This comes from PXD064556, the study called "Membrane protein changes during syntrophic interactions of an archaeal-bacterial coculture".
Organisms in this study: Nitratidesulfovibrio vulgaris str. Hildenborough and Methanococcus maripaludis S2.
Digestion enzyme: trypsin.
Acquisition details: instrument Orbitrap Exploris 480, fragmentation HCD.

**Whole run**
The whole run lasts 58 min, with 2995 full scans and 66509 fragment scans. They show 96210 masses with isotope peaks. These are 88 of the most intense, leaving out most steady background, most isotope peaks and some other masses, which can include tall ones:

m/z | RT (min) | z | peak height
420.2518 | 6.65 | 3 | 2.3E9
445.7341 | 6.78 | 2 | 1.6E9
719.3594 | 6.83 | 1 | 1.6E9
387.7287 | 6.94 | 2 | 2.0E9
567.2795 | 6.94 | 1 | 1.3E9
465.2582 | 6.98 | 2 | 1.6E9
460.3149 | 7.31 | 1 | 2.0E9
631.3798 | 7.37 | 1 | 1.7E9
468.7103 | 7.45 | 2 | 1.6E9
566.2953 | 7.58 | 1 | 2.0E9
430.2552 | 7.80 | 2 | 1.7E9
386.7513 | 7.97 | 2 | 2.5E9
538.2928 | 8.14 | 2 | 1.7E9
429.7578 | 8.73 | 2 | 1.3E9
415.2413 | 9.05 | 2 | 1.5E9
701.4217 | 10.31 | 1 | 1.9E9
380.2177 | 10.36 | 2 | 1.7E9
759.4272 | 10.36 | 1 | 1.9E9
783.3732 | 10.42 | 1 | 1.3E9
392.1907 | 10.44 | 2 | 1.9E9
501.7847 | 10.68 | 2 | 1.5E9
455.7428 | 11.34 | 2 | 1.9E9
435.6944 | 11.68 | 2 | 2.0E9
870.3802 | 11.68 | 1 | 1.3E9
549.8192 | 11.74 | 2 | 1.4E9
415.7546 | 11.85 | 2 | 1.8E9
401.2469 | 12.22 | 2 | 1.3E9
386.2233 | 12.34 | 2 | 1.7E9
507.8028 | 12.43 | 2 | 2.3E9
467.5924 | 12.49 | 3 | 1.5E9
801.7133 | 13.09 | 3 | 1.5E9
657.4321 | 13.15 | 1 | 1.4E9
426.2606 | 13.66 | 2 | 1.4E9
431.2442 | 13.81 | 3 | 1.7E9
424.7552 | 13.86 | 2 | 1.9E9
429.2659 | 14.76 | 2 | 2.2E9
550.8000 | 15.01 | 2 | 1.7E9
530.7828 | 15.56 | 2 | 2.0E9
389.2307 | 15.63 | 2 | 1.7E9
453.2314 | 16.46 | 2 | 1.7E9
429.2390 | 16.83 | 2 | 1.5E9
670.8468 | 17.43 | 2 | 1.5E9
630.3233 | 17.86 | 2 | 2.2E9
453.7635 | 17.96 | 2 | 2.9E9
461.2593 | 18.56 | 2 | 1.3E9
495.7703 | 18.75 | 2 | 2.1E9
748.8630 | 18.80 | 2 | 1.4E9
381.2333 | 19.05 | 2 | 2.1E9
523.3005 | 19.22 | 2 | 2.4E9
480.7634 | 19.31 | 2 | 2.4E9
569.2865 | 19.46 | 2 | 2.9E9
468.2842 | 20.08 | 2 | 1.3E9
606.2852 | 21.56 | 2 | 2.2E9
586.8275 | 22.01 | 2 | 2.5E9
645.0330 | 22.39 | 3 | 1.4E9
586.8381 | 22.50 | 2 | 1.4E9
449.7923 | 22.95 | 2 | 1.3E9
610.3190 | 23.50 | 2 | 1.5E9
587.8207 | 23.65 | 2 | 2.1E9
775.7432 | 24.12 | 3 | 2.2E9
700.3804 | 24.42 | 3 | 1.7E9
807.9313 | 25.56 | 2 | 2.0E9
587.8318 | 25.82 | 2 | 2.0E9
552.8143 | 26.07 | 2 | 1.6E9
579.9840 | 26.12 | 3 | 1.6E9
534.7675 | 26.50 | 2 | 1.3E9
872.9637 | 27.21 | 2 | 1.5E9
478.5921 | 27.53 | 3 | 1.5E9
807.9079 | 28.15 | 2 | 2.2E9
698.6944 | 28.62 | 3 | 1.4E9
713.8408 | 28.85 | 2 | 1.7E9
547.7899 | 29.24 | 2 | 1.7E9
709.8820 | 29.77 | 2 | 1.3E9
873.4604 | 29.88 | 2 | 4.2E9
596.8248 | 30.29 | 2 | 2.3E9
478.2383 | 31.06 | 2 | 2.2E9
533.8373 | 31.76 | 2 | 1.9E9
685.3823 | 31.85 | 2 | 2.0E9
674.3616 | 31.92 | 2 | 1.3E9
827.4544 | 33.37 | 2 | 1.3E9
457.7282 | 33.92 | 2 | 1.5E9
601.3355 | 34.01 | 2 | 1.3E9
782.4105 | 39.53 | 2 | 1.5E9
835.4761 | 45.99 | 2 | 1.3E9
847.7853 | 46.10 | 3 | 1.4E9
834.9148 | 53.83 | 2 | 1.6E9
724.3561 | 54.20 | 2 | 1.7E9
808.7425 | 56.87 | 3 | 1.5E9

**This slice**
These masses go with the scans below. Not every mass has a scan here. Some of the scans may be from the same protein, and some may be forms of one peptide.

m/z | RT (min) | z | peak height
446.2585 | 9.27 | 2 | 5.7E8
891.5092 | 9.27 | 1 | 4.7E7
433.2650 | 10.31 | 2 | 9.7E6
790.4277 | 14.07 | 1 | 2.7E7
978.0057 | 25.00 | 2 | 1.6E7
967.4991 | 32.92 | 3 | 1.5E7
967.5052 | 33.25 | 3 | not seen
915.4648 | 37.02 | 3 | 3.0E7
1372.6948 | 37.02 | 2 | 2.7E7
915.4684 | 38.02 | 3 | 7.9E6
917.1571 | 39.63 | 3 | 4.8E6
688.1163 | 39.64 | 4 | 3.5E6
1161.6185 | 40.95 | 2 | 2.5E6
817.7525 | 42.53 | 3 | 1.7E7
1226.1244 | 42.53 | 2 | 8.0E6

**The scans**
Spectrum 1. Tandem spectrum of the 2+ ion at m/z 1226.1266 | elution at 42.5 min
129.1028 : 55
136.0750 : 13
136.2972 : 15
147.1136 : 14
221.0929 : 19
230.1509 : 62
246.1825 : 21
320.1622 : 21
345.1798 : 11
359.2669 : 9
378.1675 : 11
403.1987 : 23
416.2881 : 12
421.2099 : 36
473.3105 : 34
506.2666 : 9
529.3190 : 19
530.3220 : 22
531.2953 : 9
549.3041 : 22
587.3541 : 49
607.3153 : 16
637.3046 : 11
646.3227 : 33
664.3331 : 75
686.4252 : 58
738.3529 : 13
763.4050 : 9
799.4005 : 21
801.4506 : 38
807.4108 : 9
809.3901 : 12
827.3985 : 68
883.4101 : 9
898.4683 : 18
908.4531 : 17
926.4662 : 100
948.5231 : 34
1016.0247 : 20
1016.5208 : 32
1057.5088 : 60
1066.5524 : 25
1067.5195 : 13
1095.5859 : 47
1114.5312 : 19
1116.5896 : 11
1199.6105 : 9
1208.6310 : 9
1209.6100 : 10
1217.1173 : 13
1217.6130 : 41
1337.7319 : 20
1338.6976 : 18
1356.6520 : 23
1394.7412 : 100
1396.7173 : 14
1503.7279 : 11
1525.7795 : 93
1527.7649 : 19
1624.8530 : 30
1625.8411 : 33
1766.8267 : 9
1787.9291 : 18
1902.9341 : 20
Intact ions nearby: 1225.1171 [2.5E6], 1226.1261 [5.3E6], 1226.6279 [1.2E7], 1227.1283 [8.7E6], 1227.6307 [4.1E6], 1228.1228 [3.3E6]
Proposed peptides:
#1 YGVTKDYVMGIEFFDVNGGLVK: 99%
Source protein: Glycolate oxidase, subunit GlcD (glcD, Q726S9, Nitratidesulfovibrio vulgaris)
Fragment annotation: 147.1136 = y1, 246.1825 = y2, 359.2669 = y3, 416.2881 = y4, 473.3105 = y5, 587.3541 = y6, 686.4252 = y7, 801.4506 = y8, 948.5231 = y9, 1095.5859 = y10, 1394.7412 = y13, 1525.7795 = y14, 1624.8530 = y15, 1787.9291 = y16, 1902.9341 = y17, 1016.0247 = y18 2+, 1066.5524 = y19 2+, 221.0929 = b2, 320.1622 = b3, 421.2099 = b4, 549.3041 = b5, 664.3331 = b6, 827.3985 = b7, 926.4662 = b8, 1057.5088 = b9, 1114.5312 = b10, 1356.6520 = b12, 1503.7279 = b13, 883.4101 = b15 2+, 129.1028 = y1-H2O, 403.1987 = b4-H2O, 531.2953 = b5-H2O, 646.3227 = b6-H2O, 809.3901 = b7-H2O, 908.4531 = b8-H2O, 1209.6100 = b11-H2O, 799.4005 = a7, 898.4683 = a8, 1217.1173 = parent-H2O 2+, 1217.6130 = parent-NH3 2+, 230.1509 = internal TK, 345.1798 = internal TKD, 378.1675 = internal DYV, 506.2666 = internal KDYV, 136.0750 = immonium Y, 1016.5208 = y18 2+ 13C

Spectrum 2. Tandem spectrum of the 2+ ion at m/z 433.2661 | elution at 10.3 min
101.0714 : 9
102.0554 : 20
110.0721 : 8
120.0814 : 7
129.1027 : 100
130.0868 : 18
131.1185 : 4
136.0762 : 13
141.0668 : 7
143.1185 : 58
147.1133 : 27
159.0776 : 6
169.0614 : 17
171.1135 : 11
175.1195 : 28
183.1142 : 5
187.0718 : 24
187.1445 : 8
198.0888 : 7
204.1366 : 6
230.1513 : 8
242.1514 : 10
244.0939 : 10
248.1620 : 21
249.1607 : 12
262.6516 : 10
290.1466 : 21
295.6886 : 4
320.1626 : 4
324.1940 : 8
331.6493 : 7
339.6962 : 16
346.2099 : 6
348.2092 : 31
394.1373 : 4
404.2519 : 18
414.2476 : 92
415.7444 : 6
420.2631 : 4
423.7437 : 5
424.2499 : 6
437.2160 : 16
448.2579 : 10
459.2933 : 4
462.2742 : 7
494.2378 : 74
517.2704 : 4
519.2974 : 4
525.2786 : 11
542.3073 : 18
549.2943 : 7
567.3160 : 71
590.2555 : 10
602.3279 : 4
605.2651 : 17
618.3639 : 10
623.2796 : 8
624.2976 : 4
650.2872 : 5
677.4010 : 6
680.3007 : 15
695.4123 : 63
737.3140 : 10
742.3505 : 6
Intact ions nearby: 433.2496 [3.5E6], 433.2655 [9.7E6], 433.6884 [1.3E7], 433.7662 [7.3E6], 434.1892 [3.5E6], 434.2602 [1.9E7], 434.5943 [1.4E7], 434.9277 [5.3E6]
Proposed peptides:
#1 GLKYGVTK: 99%
Source protein: Glycolate oxidase, subunit GlcD (glcD, Q726S9, Nitratidesulfovibrio vulgaris)
Fragment annotation: 147.1133 = y1, 248.1620 = y2, 404.2519 = y4, 567.3160 = y5, 695.4123 = y6, 348.2092 = y6 2+, 171.1135 = b2, 462.2742 = b4, 519.2974 = b5, 618.3639 = b6, 129.1027 = y1-H2O, 130.0868 = y1-NH3, 230.1513 = y2-H2O, 677.4010 = y6-H2O, 339.6962 = y6-NH3 2+, 143.1185 = a2, 320.1626 = internal YGV, 448.2579 = internal KYGV, 136.0762 = immonium Y
Likely co-fragmented peptide: EGGEGFDR/2 at m/z 433.69, with 175.1195 = y1, 187.0718 = b2, 244.0939 = b3, 290.1466 = y2, 437.2160 = y3, 494.2378 = y4, 623.2796 = y5, 680.3007 = y6

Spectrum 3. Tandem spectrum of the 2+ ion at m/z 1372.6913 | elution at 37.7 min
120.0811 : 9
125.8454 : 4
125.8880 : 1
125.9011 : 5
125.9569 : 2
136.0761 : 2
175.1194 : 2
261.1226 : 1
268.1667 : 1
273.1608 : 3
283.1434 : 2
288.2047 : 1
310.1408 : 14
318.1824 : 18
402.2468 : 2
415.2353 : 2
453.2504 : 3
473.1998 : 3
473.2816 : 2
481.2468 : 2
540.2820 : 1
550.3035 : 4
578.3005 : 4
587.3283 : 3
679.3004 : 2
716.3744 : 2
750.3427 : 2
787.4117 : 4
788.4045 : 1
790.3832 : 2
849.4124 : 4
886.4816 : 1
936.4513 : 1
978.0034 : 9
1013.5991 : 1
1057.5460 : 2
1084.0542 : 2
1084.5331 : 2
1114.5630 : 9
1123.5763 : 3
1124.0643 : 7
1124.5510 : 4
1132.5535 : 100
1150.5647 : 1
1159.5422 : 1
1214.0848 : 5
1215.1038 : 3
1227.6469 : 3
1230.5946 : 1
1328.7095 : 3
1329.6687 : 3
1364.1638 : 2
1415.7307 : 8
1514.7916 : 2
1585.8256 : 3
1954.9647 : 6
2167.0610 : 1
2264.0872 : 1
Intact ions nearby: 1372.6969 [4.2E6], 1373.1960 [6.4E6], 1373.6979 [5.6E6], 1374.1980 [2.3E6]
Proposed peptides:
#1 GLFYPPDPGSQAVSTLGGNVAENAGGLR: 99%
Source protein: Glycolate oxidase, subunit GlcD (glcD, Q726S9, Nitratidesulfovibrio vulgaris)
Fragment annotation: 175.1194 = y1, 288.2047 = y2, 402.2468 = y4, 473.2816 = y5, 587.3283 = y6, 716.3744 = y7, 787.4117 = y8, 886.4816 = y9, 1057.5460 = y11, 1114.5630 = y12, 1227.6469 = y13, 1328.7095 = y14, 1415.7307 = y15, 1514.7916 = y16, 1585.8256 = y17, 1954.9647 = y21, 978.0034 = y21 2+, 2167.0610 = y23, 1084.0542 = y23 2+, 2264.0872 = y24, 1132.5535 = y24 2+, 1214.0848 = y25 2+, 318.1824 = b3, 481.2468 = b4, 578.3005 = b5, 790.3832 = b7, 1159.5422 = b11, 1230.5946 = b12, 1329.6687 = b13, 1123.5763 = y24-H2O 2+, 1124.0643 = y24-NH3 2+, 453.2504 = a4, 550.3035 = a5, 1364.1638 = parent-NH3 2+, 261.1226 = internal YP, 310.1408 = internal PPD, 540.2820 = internal PGSQAV, 120.0811 = immonium F, 136.0761 = immonium Y

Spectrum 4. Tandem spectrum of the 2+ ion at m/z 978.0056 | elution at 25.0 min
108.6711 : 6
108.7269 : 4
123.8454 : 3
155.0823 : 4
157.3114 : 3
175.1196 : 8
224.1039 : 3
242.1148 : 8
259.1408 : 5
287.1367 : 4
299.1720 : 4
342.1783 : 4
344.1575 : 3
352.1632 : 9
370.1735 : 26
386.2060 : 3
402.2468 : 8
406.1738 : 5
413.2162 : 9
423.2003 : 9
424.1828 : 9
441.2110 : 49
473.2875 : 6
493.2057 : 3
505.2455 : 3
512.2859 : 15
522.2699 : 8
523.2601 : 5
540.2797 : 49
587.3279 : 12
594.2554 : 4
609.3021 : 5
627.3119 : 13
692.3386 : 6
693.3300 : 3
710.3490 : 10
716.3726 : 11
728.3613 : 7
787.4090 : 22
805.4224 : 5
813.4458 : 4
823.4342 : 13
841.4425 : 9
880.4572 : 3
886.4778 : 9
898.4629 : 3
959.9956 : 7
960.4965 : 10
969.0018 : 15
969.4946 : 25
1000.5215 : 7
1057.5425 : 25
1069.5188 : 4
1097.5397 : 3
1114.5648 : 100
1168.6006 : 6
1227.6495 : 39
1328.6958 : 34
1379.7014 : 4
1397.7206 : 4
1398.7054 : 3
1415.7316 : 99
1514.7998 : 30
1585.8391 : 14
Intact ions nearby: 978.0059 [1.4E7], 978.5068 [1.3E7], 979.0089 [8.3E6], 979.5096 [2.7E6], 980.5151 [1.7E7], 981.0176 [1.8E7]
Compared with scan 3, this peptide measures about 789.37 Da lighter. The peaks in common include that scan's y9, y11, y12, y13, y14, y15, y16 and y17. Moved by the same mass: that scan's b11 to 370.1735 (b4 here).
Proposed peptides:
#1 PGSQAVSTLGGNVAENAGGLR: 99%
Source protein: Glycolate oxidase, subunit GlcD (glcD, Q726S9, Nitratidesulfovibrio vulgaris)
Fragment annotation: 175.1196 = y1, 402.2468 = y4, 473.2875 = y5, 587.3279 = y6, 716.3726 = y7, 787.4090 = y8, 886.4778 = y9, 1000.5215 = y10, 1057.5425 = y11, 1114.5648 = y12, 1227.6495 = y13, 1328.6958 = y14, 1415.7316 = y15, 1514.7998 = y16, 1585.8391 = y17, 155.0823 = b2, 242.1148 = b3, 370.1735 = b4, 441.2110 = b5, 540.2797 = b6, 627.3119 = b7, 728.3613 = b8, 841.4425 = b9, 898.4629 = b10, 1168.6006 = b13, 1097.5397 = y12-NH3, 1397.7206 = y15-H2O, 1398.7054 = y15-NH3, 224.1039 = b3-H2O, 352.1632 = b4-H2O, 423.2003 = b5-H2O, 424.1828 = b5-NH3, 522.2699 = b6-H2O, 609.3021 = b7-H2O, 710.3490 = b8-H2O, 823.4342 = b9-H2O, 880.4572 = b10-H2O, 342.1783 = a4, 413.2162 = a5, 512.2859 = a6, 813.4458 = a9, 969.0018 = parent-H2O 2+, 969.4946 = parent-NH3 2+, 287.1367 = internal SQA, 299.1720 = internal QAV, 344.1575 = internal GSQA, 386.2060 = internal SQAV

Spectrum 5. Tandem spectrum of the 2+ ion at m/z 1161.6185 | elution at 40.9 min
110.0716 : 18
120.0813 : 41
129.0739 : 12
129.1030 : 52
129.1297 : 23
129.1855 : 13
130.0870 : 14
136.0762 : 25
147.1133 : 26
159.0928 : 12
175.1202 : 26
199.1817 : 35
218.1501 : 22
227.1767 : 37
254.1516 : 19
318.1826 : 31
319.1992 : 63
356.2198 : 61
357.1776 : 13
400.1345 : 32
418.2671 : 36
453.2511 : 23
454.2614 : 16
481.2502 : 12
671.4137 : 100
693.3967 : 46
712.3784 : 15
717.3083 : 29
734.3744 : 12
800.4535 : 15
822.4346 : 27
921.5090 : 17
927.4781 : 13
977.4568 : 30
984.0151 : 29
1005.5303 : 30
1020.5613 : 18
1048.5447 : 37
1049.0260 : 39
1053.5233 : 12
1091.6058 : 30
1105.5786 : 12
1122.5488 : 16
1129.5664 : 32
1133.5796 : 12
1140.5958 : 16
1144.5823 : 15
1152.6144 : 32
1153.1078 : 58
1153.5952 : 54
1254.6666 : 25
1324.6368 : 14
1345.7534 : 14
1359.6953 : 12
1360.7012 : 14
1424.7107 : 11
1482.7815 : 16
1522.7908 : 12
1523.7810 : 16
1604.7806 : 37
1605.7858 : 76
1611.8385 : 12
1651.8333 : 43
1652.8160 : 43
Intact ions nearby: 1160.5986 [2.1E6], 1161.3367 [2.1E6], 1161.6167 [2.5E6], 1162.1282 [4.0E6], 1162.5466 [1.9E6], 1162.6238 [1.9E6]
Proposed peptides: not identified

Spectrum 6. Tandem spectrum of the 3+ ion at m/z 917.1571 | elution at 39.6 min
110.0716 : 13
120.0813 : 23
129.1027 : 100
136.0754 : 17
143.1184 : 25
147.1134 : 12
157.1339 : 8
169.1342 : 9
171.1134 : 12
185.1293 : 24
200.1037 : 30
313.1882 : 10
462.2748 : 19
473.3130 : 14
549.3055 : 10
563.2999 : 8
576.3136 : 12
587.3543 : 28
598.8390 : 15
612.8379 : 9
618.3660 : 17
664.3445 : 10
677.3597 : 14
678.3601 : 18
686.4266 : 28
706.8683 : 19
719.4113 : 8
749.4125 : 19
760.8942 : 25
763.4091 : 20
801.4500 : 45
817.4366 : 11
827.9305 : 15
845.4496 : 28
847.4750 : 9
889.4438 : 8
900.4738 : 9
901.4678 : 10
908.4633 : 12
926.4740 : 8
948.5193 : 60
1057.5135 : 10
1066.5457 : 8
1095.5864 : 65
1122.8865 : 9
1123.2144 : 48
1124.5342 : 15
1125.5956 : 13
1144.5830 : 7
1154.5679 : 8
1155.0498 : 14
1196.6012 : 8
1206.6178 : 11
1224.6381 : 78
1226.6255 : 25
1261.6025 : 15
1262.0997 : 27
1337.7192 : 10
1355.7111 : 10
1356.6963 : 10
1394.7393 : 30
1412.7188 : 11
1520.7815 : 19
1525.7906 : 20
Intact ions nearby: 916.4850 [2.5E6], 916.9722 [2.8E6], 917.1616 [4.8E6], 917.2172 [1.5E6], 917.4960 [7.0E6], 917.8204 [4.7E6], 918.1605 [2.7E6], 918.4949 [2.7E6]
Relative to scan 1, this peptide measures about 298.21 Da heavier. Recurring here: scan 1's y5, y6, y7, y8, y9, y10, y13 and y19 2+. Moved by the same mass: scan 1's b3 to 618.3660 (b6 here), b4 to 719.4113 (b7 here), b7 to 1125.5956 (b10 here), b9 to 1355.7111 (b12 here), b10 to 1412.7188 (b13 here).
Proposed peptides:
#1 GLKYGVTKDYVMGIEFFDVNGGLVK: 99%
Source protein: Glycolate oxidase, subunit GlcD (glcD, Q726S9, Nitratidesulfovibrio vulgaris)
Fragment annotation: 147.1134 = y1, 473.3130 = y5, 587.3543 = y6, 686.4266 = y7, 801.4500 = y8, 948.5193 = y9, 1095.5864 = y10, 1337.7192 = y12, 1394.7393 = y13, 1066.5457 = y19 2+, 1144.5830 = y21 2+, 171.1134 = b2, 462.2748 = b4, 618.3660 = b6, 719.4113 = b7, 1125.5956 = b10, 563.2999 = b10 2+, 612.8379 = b11 2+, 1355.7111 = b12, 678.3601 = b12 2+, 1412.7188 = b13, 706.8683 = b13 2+, 1525.7906 = b14, 763.4091 = b14 2+, 827.9305 = b15 2+, 901.4678 = b16 2+, 129.1027 = y1-H2O, 1206.6178 = y11-H2O, 143.1184 = a2, 120.0813 = immonium F, 136.0754 = immonium Y

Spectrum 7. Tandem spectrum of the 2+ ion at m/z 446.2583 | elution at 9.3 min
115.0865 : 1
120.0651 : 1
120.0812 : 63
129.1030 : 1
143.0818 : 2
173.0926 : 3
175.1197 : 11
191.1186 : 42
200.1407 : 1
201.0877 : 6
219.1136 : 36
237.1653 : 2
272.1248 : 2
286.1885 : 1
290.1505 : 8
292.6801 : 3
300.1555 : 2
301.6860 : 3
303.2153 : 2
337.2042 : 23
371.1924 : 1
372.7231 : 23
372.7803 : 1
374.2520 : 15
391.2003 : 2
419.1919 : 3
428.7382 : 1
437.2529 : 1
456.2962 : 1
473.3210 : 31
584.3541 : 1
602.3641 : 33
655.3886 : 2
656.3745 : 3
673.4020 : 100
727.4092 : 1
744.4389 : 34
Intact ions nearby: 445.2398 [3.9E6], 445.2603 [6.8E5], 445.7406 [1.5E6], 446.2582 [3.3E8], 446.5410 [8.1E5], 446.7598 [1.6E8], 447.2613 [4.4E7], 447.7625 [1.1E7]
Proposed peptides:
#1 FAAEVAKR: 99%
Source protein: Glycolate oxidase, subunit GlcD (glcD, Q726S9, Nitratidesulfovibrio vulgaris)
Fragment annotation: 175.1197 = y1, 303.2153 = y2, 374.2520 = y3, 473.3210 = y4, 237.1653 = y4 2+, 602.3641 = y5, 301.6860 = y5 2+, 673.4020 = y6, 337.2042 = y6 2+, 744.4389 = y7, 372.7231 = y7 2+, 219.1136 = b2, 290.1505 = b3, 419.1919 = b4, 286.1885 = y2-NH3, 456.2962 = y4-NH3, 584.3541 = y5-H2O, 292.6801 = y5-H2O 2+, 655.3886 = y6-H2O, 656.3745 = y6-NH3, 727.4092 = y7-NH3, 191.1186 = a2, 391.2003 = a4, 437.2529 = parent-H2O 2+, 115.0865 = internal AA-CO, 143.0818 = internal AA, 173.0926 = internal AE-CO, 200.1407 = internal AK, 201.0877 = internal AE, 272.1248 = internal AAE, 300.1555 = internal AEV, 371.1924 = internal AAEV, 120.0812 = immonium F

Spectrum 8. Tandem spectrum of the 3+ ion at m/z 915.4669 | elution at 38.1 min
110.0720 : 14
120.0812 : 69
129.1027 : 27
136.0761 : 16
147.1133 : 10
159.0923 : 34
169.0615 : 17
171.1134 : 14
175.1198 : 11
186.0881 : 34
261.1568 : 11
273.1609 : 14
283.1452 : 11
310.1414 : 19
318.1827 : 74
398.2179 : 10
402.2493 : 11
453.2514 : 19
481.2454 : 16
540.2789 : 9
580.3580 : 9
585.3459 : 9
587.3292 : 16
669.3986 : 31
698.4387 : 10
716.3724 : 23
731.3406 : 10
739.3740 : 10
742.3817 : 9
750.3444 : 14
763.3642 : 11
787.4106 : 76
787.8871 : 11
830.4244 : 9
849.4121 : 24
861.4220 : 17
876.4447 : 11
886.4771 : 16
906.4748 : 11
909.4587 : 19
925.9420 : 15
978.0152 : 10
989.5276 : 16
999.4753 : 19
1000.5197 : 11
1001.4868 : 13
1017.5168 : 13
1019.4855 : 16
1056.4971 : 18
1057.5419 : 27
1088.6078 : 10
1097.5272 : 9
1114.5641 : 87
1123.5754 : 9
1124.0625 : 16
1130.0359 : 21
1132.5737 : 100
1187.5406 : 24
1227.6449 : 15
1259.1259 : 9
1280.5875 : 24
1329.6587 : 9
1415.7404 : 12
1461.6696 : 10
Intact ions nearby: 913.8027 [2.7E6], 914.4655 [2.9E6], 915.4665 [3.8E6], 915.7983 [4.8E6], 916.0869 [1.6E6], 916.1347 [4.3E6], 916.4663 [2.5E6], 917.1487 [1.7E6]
Same neutral mass as scan 3, in a different charge state and at about the same time. Shared peaks include that scan's y8, y9, y11, y12, y13, y15, y21 2+ and y24 2+.
Proposed peptides:
#1 GLFYPPDPGSQAVSTLGGNVAENAGGLR: 99%
Source protein: Glycolate oxidase, subunit GlcD (glcD, Q726S9, Nitratidesulfovibrio vulgaris)
Fragment annotation: 175.1198 = y1, 402.2493 = y4, 587.3292 = y6, 716.3724 = y7, 787.4106 = y8, 886.4771 = y9, 1000.5197 = y10, 1057.5419 = y11, 1114.5641 = y12, 1227.6449 = y13, 1415.7404 = y15, 978.0152 = y21 2+, 1132.5737 = y24 2+, 171.1134 = b2, 318.1827 = b3, 481.2454 = b4, 1329.6587 = b13, 1097.5272 = y12-NH3, 1123.5754 = y24-H2O 2+, 1124.0625 = y24-NH3 2+, 453.2514 = a4, 909.4587 = parent-H2O 3+, 310.1414 = internal PPD, 540.2789 = internal PGSQAV, 120.0812 = immonium F, 136.0761 = immonium Y
Likely co-fragmented peptide: GQWDFNFEFLNNTDFQSKEHGGK/3 at m/z 915.75, with 147.1133 = y1, 186.0881 = b2, 261.1568 = y3, 398.2179 = y4, 1017.5168 = y9, 1461.6696 = y13

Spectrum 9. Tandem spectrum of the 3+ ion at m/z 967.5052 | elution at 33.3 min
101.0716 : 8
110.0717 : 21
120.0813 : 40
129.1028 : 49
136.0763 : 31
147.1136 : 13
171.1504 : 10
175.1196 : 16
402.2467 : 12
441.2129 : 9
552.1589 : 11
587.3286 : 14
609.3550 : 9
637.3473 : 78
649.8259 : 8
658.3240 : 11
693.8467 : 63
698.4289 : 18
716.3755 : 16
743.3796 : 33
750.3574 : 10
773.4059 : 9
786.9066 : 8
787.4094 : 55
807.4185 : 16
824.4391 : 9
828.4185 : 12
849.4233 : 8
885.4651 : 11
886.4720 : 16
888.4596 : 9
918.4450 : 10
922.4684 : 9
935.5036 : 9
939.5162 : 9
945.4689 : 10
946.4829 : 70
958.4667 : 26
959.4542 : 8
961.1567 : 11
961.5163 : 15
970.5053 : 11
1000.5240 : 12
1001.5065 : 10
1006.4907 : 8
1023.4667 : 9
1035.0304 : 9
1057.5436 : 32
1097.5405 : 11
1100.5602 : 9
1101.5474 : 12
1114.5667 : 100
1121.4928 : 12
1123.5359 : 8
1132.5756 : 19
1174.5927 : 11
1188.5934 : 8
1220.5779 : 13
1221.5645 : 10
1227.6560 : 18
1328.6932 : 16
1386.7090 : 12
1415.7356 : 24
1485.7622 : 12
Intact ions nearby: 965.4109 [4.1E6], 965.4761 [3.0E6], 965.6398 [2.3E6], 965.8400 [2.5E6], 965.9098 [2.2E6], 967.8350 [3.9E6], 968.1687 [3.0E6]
Compared with scan 8, this peptide measures about 156.11 Da heavier. The peaks in common include scan 8's y8, y9, y10, y11, y12, y13, y15 and y24 2+. Moved by the same mass: scan 8's b4 to 637.3473 (b5 here), b13 to 1485.7622 (b14 here).
Proposed peptides:
#1 RGLFYPPDPGSQAVSTLGGNVAENAGGLR: 99%
Source protein: Glycolate oxidase, subunit GlcD (glcD, Q726S9, Nitratidesulfovibrio vulgaris)
Fragment annotation: 175.1196 = y1, 402.2467 = y4, 587.3286 = y6, 716.3755 = y7, 787.4094 = y8, 886.4720 = y9, 1000.5240 = y10, 1057.5436 = y11, 1114.5667 = y12, 1227.6560 = y13, 1328.6932 = y14, 1415.7356 = y15, 1132.5756 = y24 2+, 637.3473 = b5, 946.4829 = b8, 1100.5602 = b10, 658.3240 = b12 2+, 693.8467 = b13 2+, 1485.7622 = b14, 743.3796 = b14 2+, 786.9066 = b15 2+, 922.4684 = b18 2+, 1097.5405 = y12-NH3, 828.4185 = b16-H2O 2+, 609.3550 = a5, 441.2129 = internal PGSQA, 101.0716 = immonium Q, 120.0813 = immonium F, 136.0763 = immonium Y

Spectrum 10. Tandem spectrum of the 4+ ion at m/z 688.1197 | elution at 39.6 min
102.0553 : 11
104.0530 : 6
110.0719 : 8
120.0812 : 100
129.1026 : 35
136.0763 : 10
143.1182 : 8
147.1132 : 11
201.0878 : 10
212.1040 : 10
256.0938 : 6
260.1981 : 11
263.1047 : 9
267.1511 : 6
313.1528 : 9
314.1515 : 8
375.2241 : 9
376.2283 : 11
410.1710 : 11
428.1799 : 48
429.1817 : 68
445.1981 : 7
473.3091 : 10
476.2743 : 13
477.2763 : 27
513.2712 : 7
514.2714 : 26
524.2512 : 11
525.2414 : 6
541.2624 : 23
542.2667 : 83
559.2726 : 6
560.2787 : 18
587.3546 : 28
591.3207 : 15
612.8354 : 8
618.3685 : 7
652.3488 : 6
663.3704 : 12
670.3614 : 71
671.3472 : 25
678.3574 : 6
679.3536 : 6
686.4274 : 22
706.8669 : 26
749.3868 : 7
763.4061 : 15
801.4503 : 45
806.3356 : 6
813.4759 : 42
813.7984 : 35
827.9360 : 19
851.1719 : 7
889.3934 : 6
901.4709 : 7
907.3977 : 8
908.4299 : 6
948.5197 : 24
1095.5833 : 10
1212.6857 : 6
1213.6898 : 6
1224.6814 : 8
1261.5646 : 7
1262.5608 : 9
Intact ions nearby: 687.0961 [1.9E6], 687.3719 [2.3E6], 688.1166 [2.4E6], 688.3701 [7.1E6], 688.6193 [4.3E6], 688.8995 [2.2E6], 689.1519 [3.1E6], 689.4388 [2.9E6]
Same neutral mass as scan 6, at another charge and at about the same time. The peaks in common include scan 6's b16 2+, y1, y5, y6, y7, y8, y9 and y10.
Proposed peptides:
#1 GLKYGVTKDYVMGIEFFDVNGGLVK: 99%
Source protein: Glycolate oxidase, subunit GlcD (glcD, Q726S9, Nitratidesulfovibrio vulgaris)
Fragment annotation: 147.1132 = y1, 473.3091 = y5, 587.3546 = y6, 686.4274 = y7, 801.4503 = y8, 948.5197 = y9, 1095.5833 = y10, 618.3685 = b6, 1224.6814 = b11, 612.8354 = b11 2+, 678.3574 = b12 2+, 706.8669 = b13 2+, 763.4061 = b14 2+, 827.9360 = b15 2+, 901.4709 = b16 2+, 129.1026 = y1-H2O, 143.1182 = a2, 410.1710 = internal FFD, 102.0553 = immonium E, 104.0530 = immonium M, 120.0812 = immonium F, 136.0763 = immonium Y

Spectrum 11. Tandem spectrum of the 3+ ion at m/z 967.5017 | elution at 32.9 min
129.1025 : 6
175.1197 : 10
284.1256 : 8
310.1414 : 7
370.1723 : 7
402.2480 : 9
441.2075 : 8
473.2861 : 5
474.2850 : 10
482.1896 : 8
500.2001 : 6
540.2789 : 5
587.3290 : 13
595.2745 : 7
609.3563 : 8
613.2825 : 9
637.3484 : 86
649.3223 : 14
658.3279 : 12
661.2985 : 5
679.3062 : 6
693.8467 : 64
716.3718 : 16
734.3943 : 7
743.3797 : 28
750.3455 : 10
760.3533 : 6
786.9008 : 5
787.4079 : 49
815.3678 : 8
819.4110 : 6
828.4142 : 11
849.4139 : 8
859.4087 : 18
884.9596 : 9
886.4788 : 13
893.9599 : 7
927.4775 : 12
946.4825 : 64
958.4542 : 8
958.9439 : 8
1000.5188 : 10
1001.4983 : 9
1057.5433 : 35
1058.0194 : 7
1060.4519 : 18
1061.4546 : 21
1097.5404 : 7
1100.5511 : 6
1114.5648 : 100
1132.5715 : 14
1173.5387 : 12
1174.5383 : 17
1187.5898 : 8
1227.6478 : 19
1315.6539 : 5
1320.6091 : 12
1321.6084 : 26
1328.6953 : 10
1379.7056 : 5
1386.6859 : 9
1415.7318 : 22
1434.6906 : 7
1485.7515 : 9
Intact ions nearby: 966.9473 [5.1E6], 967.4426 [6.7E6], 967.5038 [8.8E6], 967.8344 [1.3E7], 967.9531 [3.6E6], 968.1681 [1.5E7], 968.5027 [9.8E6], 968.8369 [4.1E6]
Same precursor as scan 9 and at about the same time. Shared peaks include scan 9's y9, y10, y11, y12, y13, y14, y15 and y24 2+.
Proposed peptides:
#1 RGLFYPPDPGSQAVSTLGGNVAENAGGLR: 99%
Source protein: Glycolate oxidase, subunit GlcD (glcD, Q726S9, Nitratidesulfovibrio vulgaris)
Fragment annotation: 175.1197 = y1, 402.2480 = y4, 473.2861 = y5, 587.3290 = y6, 716.3718 = y7, 787.4079 = y8, 886.4788 = y9, 1000.5188 = y10, 1057.5433 = y11, 1114.5648 = y12, 1227.6478 = y13, 1328.6953 = y14, 1415.7318 = y15, 1132.5715 = y24 2+, 474.2850 = b4, 637.3484 = b5, 734.3943 = b6, 946.4825 = b8, 1100.5511 = b10, 1187.5898 = b11, 1315.6539 = b12, 658.3279 = b12 2+, 1386.6859 = b13, 693.8467 = b13 2+, 1485.7515 = b14, 743.3797 = b14 2+, 786.9008 = b15 2+, 893.9599 = b17 2+, 1097.5404 = y12-NH3, 649.3223 = b12-H2O 2+, 828.4142 = b16-H2O 2+, 884.9596 = b17-H2O 2+, 609.3563 = a5, 310.1414 = internal PPD, 370.1723 = internal PGSQ, 540.2789 = internal PGSQAV

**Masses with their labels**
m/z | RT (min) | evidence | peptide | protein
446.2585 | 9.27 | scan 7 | FAAEVAKR | glcD
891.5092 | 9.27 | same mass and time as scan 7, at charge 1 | FAAEVAKR | glcD
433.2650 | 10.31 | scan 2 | GLKYGVTK | glcD
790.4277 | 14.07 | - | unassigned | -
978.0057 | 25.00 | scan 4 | PGSQAVSTLGGNVAENAGGLR | glcD
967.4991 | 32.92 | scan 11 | RGLFYPPDPGSQAVSTLGGNVAENAGGLR | glcD
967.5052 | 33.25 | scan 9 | RGLFYPPDPGSQAVSTLGGNVAENAGGLR | glcD
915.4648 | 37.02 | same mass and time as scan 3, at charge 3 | GLFYPPDPGSQAVSTLGGNVAENAGGLR | glcD
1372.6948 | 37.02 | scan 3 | GLFYPPDPGSQAVSTLGGNVAENAGGLR | glcD
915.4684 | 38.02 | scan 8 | GLFYPPDPGSQAVSTLGGNVAENAGGLR | glcD
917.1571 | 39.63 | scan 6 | GLKYGVTKDYVMGIEFFDVNGGLVK | glcD
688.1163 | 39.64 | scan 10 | GLKYGVTKDYVMGIEFFDVNGGLVK | glcD
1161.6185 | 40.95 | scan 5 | unassigned | -
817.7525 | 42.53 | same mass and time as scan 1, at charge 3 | YGVTKDYVMGIEFFDVNGGLVK | glcD
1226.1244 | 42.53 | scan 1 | YGVTKDYVMGIEFFDVNGGLVK | glcD

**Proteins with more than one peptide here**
- Scans 1, 2, 3, 4, 6, 7, 8, 9, 10 and 11: 7 peptides of Glycolate oxidase, subunit GlcD (glcD, Q726S9, Nitratidesulfovibrio vulgaris). These scans cover residues 119-179 of its 461 residues.